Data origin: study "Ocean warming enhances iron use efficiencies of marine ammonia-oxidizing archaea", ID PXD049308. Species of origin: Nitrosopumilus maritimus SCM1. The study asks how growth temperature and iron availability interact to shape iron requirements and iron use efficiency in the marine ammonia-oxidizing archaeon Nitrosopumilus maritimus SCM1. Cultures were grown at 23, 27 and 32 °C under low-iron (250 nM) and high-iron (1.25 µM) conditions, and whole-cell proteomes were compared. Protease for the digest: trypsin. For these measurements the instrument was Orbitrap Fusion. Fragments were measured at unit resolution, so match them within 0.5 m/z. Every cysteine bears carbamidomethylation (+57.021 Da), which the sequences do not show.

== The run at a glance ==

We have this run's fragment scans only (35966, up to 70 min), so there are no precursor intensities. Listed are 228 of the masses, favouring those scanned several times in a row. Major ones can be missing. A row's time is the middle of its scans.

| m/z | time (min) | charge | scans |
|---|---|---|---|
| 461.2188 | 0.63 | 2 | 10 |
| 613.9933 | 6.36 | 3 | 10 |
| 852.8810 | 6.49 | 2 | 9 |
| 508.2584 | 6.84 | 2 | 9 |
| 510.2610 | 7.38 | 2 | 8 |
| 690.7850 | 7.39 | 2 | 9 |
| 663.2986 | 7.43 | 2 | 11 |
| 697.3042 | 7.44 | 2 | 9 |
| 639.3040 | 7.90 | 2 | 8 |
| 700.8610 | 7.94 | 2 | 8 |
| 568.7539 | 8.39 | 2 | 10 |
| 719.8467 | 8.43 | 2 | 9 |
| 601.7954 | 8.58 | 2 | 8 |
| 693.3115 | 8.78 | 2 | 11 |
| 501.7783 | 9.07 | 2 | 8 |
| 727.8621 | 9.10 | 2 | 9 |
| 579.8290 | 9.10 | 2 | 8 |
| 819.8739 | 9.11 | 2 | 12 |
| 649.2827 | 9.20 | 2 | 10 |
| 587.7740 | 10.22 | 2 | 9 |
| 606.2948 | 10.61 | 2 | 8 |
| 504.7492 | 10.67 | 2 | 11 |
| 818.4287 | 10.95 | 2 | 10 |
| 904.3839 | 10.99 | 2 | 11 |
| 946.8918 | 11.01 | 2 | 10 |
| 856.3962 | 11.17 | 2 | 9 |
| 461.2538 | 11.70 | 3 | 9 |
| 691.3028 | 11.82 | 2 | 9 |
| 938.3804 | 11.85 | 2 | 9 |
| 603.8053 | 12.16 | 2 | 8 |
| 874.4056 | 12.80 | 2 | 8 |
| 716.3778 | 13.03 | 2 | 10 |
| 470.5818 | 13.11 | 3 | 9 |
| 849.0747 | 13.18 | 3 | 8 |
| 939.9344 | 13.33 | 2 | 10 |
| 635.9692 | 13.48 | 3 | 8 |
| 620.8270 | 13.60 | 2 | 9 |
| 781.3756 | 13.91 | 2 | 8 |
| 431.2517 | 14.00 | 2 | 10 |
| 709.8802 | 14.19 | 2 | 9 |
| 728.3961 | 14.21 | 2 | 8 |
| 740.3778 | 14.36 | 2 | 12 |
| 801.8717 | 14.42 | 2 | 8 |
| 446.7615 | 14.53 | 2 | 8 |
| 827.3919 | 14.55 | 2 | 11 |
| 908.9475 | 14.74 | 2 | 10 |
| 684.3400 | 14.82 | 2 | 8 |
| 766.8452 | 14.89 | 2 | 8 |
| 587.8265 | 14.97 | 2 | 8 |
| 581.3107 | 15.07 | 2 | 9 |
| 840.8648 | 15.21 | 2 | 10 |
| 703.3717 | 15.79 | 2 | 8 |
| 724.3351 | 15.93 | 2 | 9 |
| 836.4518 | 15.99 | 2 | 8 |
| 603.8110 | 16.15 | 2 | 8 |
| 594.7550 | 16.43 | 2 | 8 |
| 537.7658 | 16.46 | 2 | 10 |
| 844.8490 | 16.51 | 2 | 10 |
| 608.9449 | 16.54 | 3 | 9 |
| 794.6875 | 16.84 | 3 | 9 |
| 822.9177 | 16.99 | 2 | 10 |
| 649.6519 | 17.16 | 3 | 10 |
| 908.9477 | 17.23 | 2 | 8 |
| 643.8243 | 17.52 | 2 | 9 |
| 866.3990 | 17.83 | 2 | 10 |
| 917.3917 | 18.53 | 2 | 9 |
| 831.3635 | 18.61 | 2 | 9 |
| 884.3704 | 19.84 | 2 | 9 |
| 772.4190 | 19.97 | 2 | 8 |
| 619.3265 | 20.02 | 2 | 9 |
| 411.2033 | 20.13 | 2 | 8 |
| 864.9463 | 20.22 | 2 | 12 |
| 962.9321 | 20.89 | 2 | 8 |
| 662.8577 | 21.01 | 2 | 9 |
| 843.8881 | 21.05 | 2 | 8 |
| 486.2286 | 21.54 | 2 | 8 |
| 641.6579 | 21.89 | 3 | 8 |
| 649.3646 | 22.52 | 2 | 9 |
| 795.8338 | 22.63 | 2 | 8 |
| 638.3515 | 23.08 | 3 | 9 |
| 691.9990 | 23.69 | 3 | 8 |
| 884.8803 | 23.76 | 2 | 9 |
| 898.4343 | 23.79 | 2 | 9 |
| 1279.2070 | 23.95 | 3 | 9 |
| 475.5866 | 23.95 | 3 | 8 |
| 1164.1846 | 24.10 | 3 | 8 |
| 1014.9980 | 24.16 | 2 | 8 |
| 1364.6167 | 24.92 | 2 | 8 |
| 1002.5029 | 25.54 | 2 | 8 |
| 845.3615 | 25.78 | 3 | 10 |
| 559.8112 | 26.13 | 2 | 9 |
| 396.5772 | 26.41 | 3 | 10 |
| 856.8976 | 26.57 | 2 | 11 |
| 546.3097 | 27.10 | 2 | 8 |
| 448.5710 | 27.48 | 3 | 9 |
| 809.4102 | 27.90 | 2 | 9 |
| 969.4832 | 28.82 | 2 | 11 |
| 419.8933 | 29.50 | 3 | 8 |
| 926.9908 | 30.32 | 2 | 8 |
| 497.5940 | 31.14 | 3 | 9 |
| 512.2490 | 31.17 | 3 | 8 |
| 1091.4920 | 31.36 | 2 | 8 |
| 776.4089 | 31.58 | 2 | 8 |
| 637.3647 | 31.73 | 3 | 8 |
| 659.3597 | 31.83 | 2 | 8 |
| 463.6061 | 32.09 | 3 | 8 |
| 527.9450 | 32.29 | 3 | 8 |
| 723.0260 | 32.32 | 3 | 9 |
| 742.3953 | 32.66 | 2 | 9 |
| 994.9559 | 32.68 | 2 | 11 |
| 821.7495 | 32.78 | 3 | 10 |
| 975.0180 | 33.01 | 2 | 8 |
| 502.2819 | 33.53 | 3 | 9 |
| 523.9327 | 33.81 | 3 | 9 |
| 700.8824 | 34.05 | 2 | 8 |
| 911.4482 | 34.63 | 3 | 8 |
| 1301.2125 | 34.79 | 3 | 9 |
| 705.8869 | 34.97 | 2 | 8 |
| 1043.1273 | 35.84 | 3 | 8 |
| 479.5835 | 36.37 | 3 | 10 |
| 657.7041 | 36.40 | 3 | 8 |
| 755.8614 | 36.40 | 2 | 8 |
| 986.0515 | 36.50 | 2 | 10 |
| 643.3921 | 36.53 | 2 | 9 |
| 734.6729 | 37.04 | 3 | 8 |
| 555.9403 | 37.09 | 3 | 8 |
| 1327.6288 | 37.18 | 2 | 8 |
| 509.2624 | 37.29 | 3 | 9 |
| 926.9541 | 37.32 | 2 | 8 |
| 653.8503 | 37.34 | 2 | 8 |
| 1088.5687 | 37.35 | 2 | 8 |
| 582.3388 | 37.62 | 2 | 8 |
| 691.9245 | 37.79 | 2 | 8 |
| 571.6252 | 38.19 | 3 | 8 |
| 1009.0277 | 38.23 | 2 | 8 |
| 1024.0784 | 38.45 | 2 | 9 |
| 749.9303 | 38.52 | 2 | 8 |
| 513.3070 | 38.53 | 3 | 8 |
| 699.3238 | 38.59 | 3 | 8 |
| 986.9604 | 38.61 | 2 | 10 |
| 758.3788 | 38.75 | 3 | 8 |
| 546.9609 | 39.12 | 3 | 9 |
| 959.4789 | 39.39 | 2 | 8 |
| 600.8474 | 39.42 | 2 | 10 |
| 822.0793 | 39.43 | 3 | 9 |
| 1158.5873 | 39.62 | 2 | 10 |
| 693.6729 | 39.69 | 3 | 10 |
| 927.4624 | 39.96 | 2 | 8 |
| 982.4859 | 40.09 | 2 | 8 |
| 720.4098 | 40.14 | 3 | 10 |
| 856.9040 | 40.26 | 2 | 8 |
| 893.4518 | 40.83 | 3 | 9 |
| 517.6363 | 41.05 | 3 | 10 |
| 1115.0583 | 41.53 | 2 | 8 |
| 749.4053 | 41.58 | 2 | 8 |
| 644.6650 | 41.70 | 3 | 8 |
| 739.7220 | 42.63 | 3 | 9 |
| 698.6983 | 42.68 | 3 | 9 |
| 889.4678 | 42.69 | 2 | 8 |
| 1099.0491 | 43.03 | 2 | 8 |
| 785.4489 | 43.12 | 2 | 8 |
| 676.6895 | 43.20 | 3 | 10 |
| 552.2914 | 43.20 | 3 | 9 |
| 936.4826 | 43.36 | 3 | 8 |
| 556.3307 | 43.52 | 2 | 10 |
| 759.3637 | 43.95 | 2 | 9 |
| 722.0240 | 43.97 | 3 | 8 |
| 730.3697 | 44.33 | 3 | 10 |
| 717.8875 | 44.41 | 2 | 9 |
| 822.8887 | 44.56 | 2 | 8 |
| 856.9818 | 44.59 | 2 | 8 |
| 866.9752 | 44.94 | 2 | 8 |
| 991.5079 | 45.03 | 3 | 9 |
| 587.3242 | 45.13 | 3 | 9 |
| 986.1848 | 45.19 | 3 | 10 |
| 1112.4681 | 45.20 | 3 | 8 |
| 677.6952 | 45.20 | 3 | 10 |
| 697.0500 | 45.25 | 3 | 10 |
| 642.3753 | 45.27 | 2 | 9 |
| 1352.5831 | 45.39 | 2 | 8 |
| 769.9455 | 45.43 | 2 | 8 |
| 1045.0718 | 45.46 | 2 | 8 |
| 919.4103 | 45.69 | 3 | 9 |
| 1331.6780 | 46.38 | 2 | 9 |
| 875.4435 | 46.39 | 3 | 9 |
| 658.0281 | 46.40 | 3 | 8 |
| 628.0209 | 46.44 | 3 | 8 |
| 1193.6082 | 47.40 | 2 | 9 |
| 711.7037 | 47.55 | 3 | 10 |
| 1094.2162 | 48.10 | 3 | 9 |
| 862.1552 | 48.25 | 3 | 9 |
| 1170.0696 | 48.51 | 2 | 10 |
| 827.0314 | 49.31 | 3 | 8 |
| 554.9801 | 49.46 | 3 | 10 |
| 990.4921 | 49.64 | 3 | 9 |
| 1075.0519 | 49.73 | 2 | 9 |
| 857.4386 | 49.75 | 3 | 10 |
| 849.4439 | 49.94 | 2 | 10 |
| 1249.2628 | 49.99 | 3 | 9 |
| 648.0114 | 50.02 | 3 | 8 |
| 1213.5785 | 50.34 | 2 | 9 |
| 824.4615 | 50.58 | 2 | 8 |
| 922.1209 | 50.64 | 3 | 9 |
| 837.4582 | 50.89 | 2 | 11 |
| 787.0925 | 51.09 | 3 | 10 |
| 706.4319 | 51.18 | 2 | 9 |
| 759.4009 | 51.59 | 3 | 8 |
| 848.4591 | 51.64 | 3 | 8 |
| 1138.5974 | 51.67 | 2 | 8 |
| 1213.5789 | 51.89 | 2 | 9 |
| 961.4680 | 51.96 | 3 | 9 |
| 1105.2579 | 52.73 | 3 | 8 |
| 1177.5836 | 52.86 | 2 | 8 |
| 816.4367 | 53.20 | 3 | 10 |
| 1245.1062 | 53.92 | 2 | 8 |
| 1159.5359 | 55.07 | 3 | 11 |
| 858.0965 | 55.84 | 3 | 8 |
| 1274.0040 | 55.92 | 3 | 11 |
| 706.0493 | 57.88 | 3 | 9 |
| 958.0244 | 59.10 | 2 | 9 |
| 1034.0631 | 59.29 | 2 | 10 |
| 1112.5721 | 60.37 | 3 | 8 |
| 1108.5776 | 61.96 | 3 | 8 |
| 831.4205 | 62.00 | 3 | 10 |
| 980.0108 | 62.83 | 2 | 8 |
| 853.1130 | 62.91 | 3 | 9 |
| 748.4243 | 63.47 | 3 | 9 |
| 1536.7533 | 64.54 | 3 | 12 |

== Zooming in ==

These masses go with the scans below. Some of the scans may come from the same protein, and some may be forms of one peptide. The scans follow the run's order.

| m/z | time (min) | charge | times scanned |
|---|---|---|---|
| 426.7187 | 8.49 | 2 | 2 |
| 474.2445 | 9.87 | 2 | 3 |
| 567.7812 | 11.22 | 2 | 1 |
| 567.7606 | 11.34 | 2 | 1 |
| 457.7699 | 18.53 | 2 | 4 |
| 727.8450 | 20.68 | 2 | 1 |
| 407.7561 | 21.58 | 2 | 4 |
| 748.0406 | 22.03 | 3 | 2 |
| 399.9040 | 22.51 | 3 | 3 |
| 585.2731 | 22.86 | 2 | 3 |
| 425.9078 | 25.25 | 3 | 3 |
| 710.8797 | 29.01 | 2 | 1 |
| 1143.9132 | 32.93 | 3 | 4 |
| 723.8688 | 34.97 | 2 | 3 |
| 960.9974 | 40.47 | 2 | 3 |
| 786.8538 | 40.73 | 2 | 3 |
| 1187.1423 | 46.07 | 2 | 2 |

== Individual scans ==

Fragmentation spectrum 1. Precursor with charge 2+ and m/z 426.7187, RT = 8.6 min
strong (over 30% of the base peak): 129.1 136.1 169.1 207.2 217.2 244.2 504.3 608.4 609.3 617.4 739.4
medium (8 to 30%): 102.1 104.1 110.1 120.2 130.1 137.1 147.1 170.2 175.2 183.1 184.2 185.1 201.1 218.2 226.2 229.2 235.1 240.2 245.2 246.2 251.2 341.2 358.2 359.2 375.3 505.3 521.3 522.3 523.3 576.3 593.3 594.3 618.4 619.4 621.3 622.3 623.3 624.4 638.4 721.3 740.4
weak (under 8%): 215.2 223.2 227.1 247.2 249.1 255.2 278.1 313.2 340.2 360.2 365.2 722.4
Assigned peaks: 147.1: y1; 244.2: y2; 358.2: y3; 521.3: y4; 608.4: y5; 739.4: y6; 245.2: b2; 129.1: y1-H2O; 226.2: y2-H2O; 340.2: y3-H2O; 341.2: y3-NH3; 504.3: y4-NH3; 217.2: a2; 104.1: immonium M; 136.1: immonium Y; 505.3: y4-NH3 M+1; 740.4: y6 M+1
Suggested sequence: IMSYNPK
Posterior probability: 0.99
Alternative assignments: n/a

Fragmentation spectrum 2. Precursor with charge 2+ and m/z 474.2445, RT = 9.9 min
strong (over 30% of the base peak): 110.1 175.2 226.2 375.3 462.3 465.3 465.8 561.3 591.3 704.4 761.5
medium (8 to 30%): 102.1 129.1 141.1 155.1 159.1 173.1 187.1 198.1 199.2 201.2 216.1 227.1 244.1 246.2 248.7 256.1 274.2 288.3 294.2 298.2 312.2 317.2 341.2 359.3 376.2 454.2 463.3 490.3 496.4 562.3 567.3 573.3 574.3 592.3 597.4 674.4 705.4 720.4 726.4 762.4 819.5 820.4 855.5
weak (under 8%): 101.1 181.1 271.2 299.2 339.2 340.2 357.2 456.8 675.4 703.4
Assigned peaks: 175.2: y1; 375.3: y3; 490.3: y4; 561.3: y5; 674.4: y6; 761.5: y7; 187.1: b2; 573.3: b6; 357.2: y3-H2O; 256.1: b3-H2O; 159.1: a2; 246.2: a3; 359.3: a4; 274.2: b3 or y2; 465.3: parent-H2O++; 376.2: y3 M+1; 562.3: y5 M+1; 675.4: y6 M+1; 762.4: y7 M+1
Suggested sequence: GESLADTVR
Posterior probability: 0.98
Alternative assignments: n/a

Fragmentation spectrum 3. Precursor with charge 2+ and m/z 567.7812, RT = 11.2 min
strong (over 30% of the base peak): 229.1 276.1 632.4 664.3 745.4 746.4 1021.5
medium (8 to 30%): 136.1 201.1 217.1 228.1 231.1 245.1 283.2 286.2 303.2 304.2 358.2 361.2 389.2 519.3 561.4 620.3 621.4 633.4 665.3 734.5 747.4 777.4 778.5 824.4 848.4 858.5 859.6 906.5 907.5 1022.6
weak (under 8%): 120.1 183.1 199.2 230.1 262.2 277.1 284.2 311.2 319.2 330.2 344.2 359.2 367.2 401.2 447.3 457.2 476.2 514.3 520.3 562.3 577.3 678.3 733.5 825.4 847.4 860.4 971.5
Assigned peaks: 262.2: y2; 361.2: y3; 476.2: y4; 577.3: y5; 664.3: y6; 777.4: y7; 389.2: y7++; 906.5: y8; 1021.5: y9; 229.1: b2; 358.2: b3; 245.1: y2-NH3; 344.2: y3-NH3; 971.5: b9-NH3; 201.1: a2; 330.2: a3; 359.2: b3 M+1; 665.3: y6 M+1; 778.5: y7 M+1; 907.5: y8 M+1; 1022.6: y9 M+1
Suggested sequence: IDEISTDVDK
Posterior probability: 0.99
Alternative assignments: n/a

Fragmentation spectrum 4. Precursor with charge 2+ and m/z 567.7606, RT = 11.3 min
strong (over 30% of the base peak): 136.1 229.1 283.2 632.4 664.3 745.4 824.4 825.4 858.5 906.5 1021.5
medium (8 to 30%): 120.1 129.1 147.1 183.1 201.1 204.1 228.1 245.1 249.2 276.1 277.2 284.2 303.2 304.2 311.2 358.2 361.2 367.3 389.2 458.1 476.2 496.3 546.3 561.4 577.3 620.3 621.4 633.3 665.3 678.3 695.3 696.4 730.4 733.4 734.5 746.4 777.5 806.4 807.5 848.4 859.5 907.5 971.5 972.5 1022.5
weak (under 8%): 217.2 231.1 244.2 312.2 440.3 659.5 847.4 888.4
Assigned peaks: 147.1: y1; 204.1: y2; 367.3: y3; 496.3: y4; 695.3: y6; 824.4: y7; 971.5: y8; 311.2: b2; 440.3: b3; 129.1: y1-H2O; 806.4: y7-H2O; 621.4: b5-H2O; 283.2: a2; 120.1: immonium F; 696.4: y6 M+1; 807.5: y7-H2O M+1; 825.4: y7 M+1; 972.5: y8 M+1
Suggested sequence: YFEQAEYGK
Posterior probability: 0.99
Alternative assignments: n/a

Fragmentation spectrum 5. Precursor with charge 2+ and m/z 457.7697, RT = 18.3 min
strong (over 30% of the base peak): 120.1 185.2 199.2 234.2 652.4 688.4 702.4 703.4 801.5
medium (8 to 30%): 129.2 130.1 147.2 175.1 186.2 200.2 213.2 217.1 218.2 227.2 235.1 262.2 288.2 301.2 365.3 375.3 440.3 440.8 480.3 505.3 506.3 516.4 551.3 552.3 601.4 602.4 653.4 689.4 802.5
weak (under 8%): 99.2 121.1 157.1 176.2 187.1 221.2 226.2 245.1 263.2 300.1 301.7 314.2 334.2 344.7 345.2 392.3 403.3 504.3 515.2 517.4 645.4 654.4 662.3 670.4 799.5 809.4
Assigned peaks: 175.1: y1; 288.2: y2; 375.3: y3; 504.3: y4; 601.4: y5; 301.2: y5++; 688.4: y6; 344.7: y6++; 801.5: y7; 227.2: b2; 314.2: b3; 157.1: y1-H2O; 670.4: y6-H2O; 199.2: a2; 602.4: y5 M+1; 689.4: y6 M+1; 802.5: y7 M+1
Suggested sequence: LISPESLR
Posterior probability: 0.99
Alternative assignments: n/a

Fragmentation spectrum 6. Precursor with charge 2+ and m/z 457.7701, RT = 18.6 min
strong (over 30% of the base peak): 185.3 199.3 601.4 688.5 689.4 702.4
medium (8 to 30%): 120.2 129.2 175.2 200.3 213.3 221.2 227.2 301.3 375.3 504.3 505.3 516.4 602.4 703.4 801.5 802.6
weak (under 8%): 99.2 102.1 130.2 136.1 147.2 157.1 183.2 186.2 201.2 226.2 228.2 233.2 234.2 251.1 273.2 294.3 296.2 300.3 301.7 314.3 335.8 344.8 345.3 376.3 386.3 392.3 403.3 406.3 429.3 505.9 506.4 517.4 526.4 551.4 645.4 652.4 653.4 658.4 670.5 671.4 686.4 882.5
The same precursor as scan 5 and at about the same time. The peaks in common include scan 5's y1, y3, y4, y5, y5++, y6, y6++ and y7.
Assigned peaks: 175.2: y1; 375.3: y3; 504.3: y4; 601.4: y5; 301.3: y5++; 688.5: y6; 344.8: y6++; 801.5: y7; 227.2: b2; 314.3: b3; 157.1: y1-H2O; 670.5: y6-H2O; 671.4: y6-NH3; 296.2: b3-H2O; 199.3: a2; 376.3: y3 M+1; 602.4: y5 M+1; 689.4: y6 M+1; 802.6: y7 M+1
Suggested sequence: LISPESLR
Posterior probability: 0.99
Alternative assignments: n/a

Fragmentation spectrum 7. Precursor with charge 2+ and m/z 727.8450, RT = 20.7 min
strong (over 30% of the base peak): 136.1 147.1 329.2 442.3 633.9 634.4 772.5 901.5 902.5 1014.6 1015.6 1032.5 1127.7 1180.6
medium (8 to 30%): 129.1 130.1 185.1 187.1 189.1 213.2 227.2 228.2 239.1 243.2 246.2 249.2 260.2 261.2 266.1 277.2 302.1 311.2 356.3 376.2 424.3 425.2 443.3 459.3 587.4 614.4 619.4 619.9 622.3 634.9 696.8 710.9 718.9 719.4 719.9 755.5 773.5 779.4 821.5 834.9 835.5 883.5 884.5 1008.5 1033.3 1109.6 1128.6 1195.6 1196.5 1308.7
Assigned peaks: 147.1: y1; 260.2: y2; 1032.5: b8; 1195.6: b9; 129.1: y1-H2O; 243.2: y2-NH3; 1308.7: b10 or y10-NH3; 718.9: parent-H2O++; 136.1: immonium Y; 1033.3: b8 M+1
Suggested sequence: ERFPDEEEYLK
Posterior probability: 0.90
Alternative assignments: n/a

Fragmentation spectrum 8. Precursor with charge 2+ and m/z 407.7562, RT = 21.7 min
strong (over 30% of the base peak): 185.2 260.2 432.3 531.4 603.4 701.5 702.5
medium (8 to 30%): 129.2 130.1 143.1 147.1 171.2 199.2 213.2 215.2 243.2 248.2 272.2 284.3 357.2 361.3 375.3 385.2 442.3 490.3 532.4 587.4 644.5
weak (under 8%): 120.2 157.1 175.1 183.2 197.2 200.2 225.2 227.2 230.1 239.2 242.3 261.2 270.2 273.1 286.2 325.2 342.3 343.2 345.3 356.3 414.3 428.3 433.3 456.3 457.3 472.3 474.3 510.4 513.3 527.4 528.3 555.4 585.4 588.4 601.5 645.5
Assigned peaks: 147.1: y1; 260.2: y2; 375.3: y3; 432.3: y4; 531.4: y5; 644.5: y6; 701.5: y7; 171.2: b2; 284.3: b3; 555.4: b6; 129.2: y1-H2O; 242.3: y2-H2O; 243.2: y2-NH3; 357.2: y3-H2O; 414.3: y4-H2O; 513.3: y5-H2O; 143.1: a2; 527.4: a6; 433.3: y4 M+1; 532.4: y5 M+1; 645.5: y6 M+1
Suggested sequence: IGIVGDLK
Posterior probability: 0.99
Alternative assignments: n/a

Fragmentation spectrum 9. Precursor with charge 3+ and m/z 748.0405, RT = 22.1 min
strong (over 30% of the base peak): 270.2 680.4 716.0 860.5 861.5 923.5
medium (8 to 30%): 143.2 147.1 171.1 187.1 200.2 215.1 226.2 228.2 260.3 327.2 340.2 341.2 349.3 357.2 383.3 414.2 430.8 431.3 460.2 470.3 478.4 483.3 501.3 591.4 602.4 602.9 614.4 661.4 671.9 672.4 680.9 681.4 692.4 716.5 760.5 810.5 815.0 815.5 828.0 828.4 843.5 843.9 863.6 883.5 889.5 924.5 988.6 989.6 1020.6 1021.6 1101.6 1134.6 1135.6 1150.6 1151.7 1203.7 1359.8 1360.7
Assigned peaks: 147.1: y1; 349.3: y3; 478.4: y4; 591.4: y5; 692.4: y6; 860.5: y8; 430.8: y8++; 1020.6: y9; 1134.6: y10; 1359.8: y12; 680.4: y12++; 815.0: y15++; 171.1: b2; 270.2: b3; 383.3: b4; 470.3: b5; 614.4: b7; 883.5: b10; 602.9: b13-H2O++; 143.2: a2; 843.5: y16++ or y8-NH3; 861.5: y8 M+1; 1021.6: y9 M+1; 1135.6: y10 M+1; 1360.7: y12 M+1
Suggested sequence: GIVLSSGPGDPQNCPATIETTK
Posterior probability: 0.99
Alternative assignments: n/a

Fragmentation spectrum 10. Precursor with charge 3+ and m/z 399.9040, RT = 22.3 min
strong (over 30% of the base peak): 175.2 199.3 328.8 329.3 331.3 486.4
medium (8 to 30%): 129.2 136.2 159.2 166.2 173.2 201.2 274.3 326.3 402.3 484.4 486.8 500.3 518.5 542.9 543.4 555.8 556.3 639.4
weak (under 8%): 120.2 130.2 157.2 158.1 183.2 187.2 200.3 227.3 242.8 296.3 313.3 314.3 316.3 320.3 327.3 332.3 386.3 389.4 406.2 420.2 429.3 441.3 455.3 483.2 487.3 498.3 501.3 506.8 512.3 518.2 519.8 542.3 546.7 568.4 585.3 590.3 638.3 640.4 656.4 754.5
Assigned peaks: 175.2: y1; 331.3: y2; 166.2: y2++; 656.4: y5; 328.8: y5++; 386.3: y6++; 486.4: y8++; 542.9: y9++; 227.3: b2; 639.4: b6; 199.3: a2; 640.4: b6 M+1
Suggested sequence: IISLDPIDRR
Posterior probability: 0.99
Alternative assignments: n/a

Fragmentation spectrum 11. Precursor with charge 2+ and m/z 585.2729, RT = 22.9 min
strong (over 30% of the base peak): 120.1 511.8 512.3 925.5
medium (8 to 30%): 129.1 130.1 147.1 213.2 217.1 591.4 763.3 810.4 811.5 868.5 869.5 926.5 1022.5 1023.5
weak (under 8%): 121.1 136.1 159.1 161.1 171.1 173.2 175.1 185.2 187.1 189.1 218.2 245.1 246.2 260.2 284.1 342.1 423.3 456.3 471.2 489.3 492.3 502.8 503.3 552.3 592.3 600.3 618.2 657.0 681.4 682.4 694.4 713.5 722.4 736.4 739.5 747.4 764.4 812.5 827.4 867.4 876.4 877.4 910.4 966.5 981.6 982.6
Relative to scan 7, this peptide measures about 285.14 Da lighter. Shared peaks include scan 7's y1 and y2. Moved by the same mass: scan 7's b8 to 747.4 (b6 here), b9 to 910.4 (b7 here).
Assigned peaks: 147.1: y1; 260.2: y2; 423.3: y3; 552.3: y4; 681.4: y5; 810.4: y6; 925.5: y7; 1022.5: y8; 511.8: y8++; 245.1: b2; 489.3: b4; 618.2: b5; 747.4: b6; 910.4: b7; 129.1: y1-H2O; 130.1: y1-NH3; 342.1: b3-H2O; 471.2: b4-H2O; 600.3: b5-H2O; 217.1: a2; 136.1: immonium Y; 682.4: y5 M+1; 926.5: y7 M+1
Suggested sequence: FPDEEEYLK
Posterior probability: 0.99
Alternative assignments: n/a

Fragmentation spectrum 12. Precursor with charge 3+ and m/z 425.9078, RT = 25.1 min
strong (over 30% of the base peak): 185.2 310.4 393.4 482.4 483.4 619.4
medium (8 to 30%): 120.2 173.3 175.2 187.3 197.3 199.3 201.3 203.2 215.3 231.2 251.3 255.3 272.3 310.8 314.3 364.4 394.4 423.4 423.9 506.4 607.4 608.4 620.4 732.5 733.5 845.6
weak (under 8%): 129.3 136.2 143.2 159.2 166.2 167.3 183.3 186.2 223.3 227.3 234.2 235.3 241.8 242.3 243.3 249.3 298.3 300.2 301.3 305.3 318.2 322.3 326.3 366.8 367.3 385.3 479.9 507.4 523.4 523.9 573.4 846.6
Assigned peaks: 175.2: y1; 272.3: y2; 385.3: y3; 482.4: y4; 241.8: y4++; 619.4: y5; 310.4: y5++; 732.5: y6; 366.8: y6++; 845.6: y7; 423.4: y7++; 479.9: y8++; 523.4: y9++; 231.2: b2; 318.2: b3; 255.3: y2-NH3; 300.2: b3-H2O; 203.2: a2; 483.4: y4 M+1; 620.4: y5 M+1; 733.5: y6 M+1; 846.6: y7 M+1
Suggested sequence: DDSIILHPLPR
Posterior probability: 0.99
Alternative assignments: n/a

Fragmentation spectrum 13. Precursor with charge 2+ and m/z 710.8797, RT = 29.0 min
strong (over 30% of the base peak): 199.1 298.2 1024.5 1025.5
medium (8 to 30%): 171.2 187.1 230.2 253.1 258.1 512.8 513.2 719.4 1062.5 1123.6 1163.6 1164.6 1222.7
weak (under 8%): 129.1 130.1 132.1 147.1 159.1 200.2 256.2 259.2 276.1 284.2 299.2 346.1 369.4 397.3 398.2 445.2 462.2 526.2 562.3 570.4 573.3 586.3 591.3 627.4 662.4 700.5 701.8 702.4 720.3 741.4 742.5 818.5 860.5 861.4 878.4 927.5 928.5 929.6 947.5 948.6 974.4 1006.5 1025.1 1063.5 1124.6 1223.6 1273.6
Assigned peaks: 147.1: y1; 276.1: y2; 526.2: y4; 627.4: y5; 741.4: y6; 927.5: y7; 1024.5: y8; 512.8: y8++; 1123.6: y9; 562.3: y9++; 1222.7: y10; 199.1: b2; 298.2: b3; 397.3: b4; 129.1: y1-H2O; 130.1: y1-NH3; 258.1: y2-H2O; 1006.5: y8-H2O; 662.4: b6-H2O; 878.4: b8-NH3; 171.2: a2; 369.4: a4; 159.1: immonium W; 742.5: y6 M+1; 928.5: y7 M+1; 1124.6: y9 M+1; 1223.6: y10 M+1
Suggested sequence: VVVVPWNTSYEK
Posterior probability: 0.99
Alternative assignments: n/a

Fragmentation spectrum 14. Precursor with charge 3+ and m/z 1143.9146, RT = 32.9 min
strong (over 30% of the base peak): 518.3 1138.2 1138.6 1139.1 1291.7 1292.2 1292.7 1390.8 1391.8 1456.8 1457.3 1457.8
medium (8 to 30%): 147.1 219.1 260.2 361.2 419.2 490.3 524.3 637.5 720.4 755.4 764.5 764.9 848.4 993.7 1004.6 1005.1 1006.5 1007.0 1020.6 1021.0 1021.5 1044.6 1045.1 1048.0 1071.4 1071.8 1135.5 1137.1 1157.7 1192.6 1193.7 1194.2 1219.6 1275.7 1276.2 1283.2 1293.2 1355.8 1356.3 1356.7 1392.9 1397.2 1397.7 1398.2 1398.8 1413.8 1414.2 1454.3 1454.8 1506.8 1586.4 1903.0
Assigned peaks: 147.1: y1; 260.2: y2; 524.3: y4; 637.5: y5; 993.7: y8; 1192.6: y10; 1390.8: y12; 764.5: y13++; 1137.1: y21++; 1193.7: y22++; 1291.7: y24++; 1355.8: y25++; 1456.8: y27++; 1004.6: y28+++; 219.1: b2; 419.2: b4; 518.3: b5; 720.4: b7; 848.4: b8; 1157.7: b11; 1903.0: b19; 1020.6: b20++; 1397.2: b27++; 1007.0: y18-H2O++; 490.3: a5; 361.2: y3 or b7++; 1044.6: b10 or y19++; 1071.4: y30+++ or y20-H2O++; 1275.7: b25++ or y11-H2O; 1138.2: parent-H2O+++; 1391.8: y12 M+1
Suggested sequence: FAAEVSDKPVINAGSGTEEHPTQAIQDLYTIK
Posterior probability: 0.99
Alternative assignments: n/a

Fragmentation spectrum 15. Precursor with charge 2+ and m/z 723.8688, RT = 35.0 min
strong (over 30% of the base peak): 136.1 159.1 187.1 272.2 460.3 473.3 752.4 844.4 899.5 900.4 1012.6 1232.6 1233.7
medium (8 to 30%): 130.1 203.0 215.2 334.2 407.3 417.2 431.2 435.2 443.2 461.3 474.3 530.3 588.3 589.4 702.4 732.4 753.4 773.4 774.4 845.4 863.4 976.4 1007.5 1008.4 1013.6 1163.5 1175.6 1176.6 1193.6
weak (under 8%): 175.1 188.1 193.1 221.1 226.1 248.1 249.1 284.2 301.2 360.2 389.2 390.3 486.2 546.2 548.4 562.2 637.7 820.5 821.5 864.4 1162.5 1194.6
Assigned peaks: 175.1: y1; 460.3: y4; 589.4: y5; 752.4: y6; 899.5: y7; 1012.6: y8; 1175.6: y9; 588.3: y9++; 1232.6: y10; 215.2: b2; 272.2: b3; 435.2: b4; 548.4: b5; 443.2: y4-NH3; 417.2: b4-H2O; 530.3: b5-H2O; 187.1: a2; 407.3: a4; 136.1: immonium Y; 461.3: y4 M+1; 753.4: y6 M+1; 900.4: y7 M+1; 1013.6: y8 M+1; 1233.7: y10 M+1
Suggested sequence: TLGYLFYEPSTR
Posterior probability: 0.99
Alternative assignments: n/a

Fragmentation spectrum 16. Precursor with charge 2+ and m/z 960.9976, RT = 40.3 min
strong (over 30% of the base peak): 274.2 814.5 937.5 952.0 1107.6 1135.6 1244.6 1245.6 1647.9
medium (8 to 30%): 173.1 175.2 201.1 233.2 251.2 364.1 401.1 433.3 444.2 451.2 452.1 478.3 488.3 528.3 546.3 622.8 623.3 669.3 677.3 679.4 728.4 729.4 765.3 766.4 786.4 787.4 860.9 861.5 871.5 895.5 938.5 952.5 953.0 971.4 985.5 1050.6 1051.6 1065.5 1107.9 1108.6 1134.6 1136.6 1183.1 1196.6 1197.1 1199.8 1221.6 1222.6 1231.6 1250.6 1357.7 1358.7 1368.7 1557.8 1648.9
Assigned peaks: 175.2: y1; 274.2: y2; 488.3: y4; 766.4: y6; 937.5: y8; 1050.6: y9; 1107.6: y10; 1244.6: y11; 622.8: y11++; 1357.7: y12; 679.4: y12++; 1557.8: y14; 860.9: y15++; 201.1: b2; 364.1: b3; 451.2: b4; 677.3: b6; 814.5: b7; 871.5: b8; 1647.9: b15; 433.3: b4-H2O; 546.3: b5-H2O; 173.1: a2; 786.4: a7; 952.0: parent-H2O++; 938.5: y8 M+1; 1051.6: y9 M+1; 1245.6: y11 M+1; 1358.7: y12 M+1; 1648.9: b15 M+1
Suggested sequence: TVYSLLHGLGNYDVDVR
Posterior probability: 0.99
Alternative assignments: n/a

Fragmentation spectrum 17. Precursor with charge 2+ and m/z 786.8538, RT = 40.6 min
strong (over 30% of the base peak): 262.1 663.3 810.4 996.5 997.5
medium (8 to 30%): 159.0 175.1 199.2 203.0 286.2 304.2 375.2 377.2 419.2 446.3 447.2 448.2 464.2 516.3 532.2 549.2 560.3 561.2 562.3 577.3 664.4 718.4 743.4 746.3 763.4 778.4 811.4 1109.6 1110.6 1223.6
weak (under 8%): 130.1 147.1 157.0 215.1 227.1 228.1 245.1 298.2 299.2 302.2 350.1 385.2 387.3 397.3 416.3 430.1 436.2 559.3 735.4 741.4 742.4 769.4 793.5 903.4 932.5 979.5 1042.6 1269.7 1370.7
Assigned peaks: 147.1: y1; 262.1: y2; 377.2: y3; 448.2: y4; 562.3: y5; 663.3: y6; 810.4: y7; 996.5: y8; 1109.6: y9; 1223.6: y10; 1370.7: y11; 743.4: y12++; 203.0: b2; 350.1: b3; 464.2: b4; 577.3: b5; 763.4: b6; 130.1: y1-NH3; 245.1: y2-NH3; 430.1: y4-H2O; 793.5: y7-NH3; 979.5: y8-NH3; 446.3: b4-H2O; 447.2: b4-NH3; 559.3: b5-H2O; 560.3: b5-NH3; 746.3: b6-NH3; 175.1: a2; 436.2: a4; 549.2: a5; 735.4: a6; 159.0: immonium W; 664.4: y6 M+1; 811.4: y7 M+1; 997.5: y8 M+1; 1110.6: y9 M+1
Suggested sequence: SDFNLWFTNADDK
Posterior probability: 0.99
Alternative assignments: n/a

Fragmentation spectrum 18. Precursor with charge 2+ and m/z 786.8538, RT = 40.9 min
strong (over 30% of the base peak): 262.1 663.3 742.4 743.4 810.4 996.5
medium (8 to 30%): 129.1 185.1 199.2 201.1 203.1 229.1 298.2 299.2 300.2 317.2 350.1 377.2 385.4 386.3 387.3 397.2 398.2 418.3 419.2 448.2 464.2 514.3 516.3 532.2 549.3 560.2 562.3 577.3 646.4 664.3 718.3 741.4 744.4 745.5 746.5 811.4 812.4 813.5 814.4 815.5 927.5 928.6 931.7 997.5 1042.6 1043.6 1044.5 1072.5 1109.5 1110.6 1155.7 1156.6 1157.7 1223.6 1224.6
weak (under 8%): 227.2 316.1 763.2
The same precursor as scan 17 and at about the same time. Recurring here: scan 17's y4, y5, y6, y7, y8, y9, y10 and y12++.
Assigned peaks: 262.1: y2; 377.2: y3; 448.2: y4; 562.3: y5; 663.3: y6; 810.4: y7; 996.5: y8; 1109.5: y9; 1223.6: y10; 743.4: y12++; 203.1: b2; 350.1: b3; 464.2: b4; 577.3: b5; 763.2: b6; 129.1: y1-H2O; 185.1: b2-H2O; 560.2: b5-NH3; 549.3: a5; 664.3: y6 M+1; 811.4: y7 M+1; 997.5: y8 M+1; 1110.6: y9 M+1
Suggested sequence: SDFNLWFTNADDK
Posterior probability: 0.99
Alternative assignments: n/a

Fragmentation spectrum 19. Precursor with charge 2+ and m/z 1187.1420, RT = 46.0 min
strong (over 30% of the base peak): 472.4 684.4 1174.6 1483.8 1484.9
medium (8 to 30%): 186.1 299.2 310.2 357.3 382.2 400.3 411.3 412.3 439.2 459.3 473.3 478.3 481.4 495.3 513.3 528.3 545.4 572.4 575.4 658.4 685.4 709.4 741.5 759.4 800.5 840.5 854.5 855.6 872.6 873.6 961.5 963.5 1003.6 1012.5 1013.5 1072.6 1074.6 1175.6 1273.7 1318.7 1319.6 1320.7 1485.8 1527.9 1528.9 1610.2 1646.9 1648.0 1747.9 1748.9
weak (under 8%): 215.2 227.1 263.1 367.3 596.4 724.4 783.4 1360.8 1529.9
Assigned peaks: 472.4: y4; 684.4: y6; 783.4: y7; 840.5: y8; 1003.6: y9; 1174.6: y11; 1273.7: y12; 1483.8: y14; 1646.9: y15; 1747.9: y16; 186.1: b2; 299.2: b3; 412.3: b4; 513.3: b5; 357.3: y3-H2O; 495.3: b5-H2O; 709.4: b7-H2O; 872.6: b8-H2O; 1072.6: a10; 473.3: y4 M+1; 685.4: y6 M+1; 1175.6: y11 M+1; 1484.9: y14 M+1; 1648.0: y15 M+1; 1748.9: y16 M+1
Suggested sequence: GQILTLTYPLVGNYGVPDPEVK
Posterior probability: 0.99
Alternative assignments: n/a

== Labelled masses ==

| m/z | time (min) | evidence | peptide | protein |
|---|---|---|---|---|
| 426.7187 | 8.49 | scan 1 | IMSYNPK | carA |
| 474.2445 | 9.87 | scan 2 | GESLADTVR | pyrB |
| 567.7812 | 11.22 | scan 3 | IDEISTDVDK | pyrB |
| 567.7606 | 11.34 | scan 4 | YFEQAEYGK | pyrB |
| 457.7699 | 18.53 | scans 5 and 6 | LISPESLR | pyrB |
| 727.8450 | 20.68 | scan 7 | ERFPDEEEYLK | pyrB |
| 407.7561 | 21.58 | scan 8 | IGIVGDLK | pyrB |
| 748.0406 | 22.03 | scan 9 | GIVLSSGPGDPQNCPATIETTK | carA |
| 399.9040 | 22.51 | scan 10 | IISLDPIDRR | pyrB |
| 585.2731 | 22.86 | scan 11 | FPDEEEYLK | pyrB |
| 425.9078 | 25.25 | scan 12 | DDSIILHPLPR | pyrB |
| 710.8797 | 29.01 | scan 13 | VVVVPWNTSYEK | carA |
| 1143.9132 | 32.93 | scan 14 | FAAEVSDKPVINAGSGTEEHPTQAIQDLYTIK | pyrB |
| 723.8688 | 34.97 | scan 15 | TLGYLFYEPSTR | pyrB |
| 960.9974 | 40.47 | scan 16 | TVYSLLHGLGNYDVDVR | pyrB |
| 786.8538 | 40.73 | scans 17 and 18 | SDFNLWFTNADDK | carA |
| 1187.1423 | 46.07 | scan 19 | GQILTLTYPLVGNYGVPDPEVK | carA |

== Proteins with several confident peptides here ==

- Scans 1, 9, 13, 17, 18 and 19: 5 peptides of Carbamoyl phosphate synthase small chain (carA, A9A4K4). These scans cover residues 63-84, 223-263 and 331-343 of its 384 residues.
- Scans 2, 3, 4, 5, 6, 7, 8, 10, 11, 12, 14, 15 and 16: 12 peptides of Aspartate carbamoyltransferase catalytic subunit (pyrB, A9A2Q5). These scans cover residues 30-39, 46-57, 87-95, 116-147, 158-165, 169-193, 232-242, 259-279 and 285-293 of its 309 residues.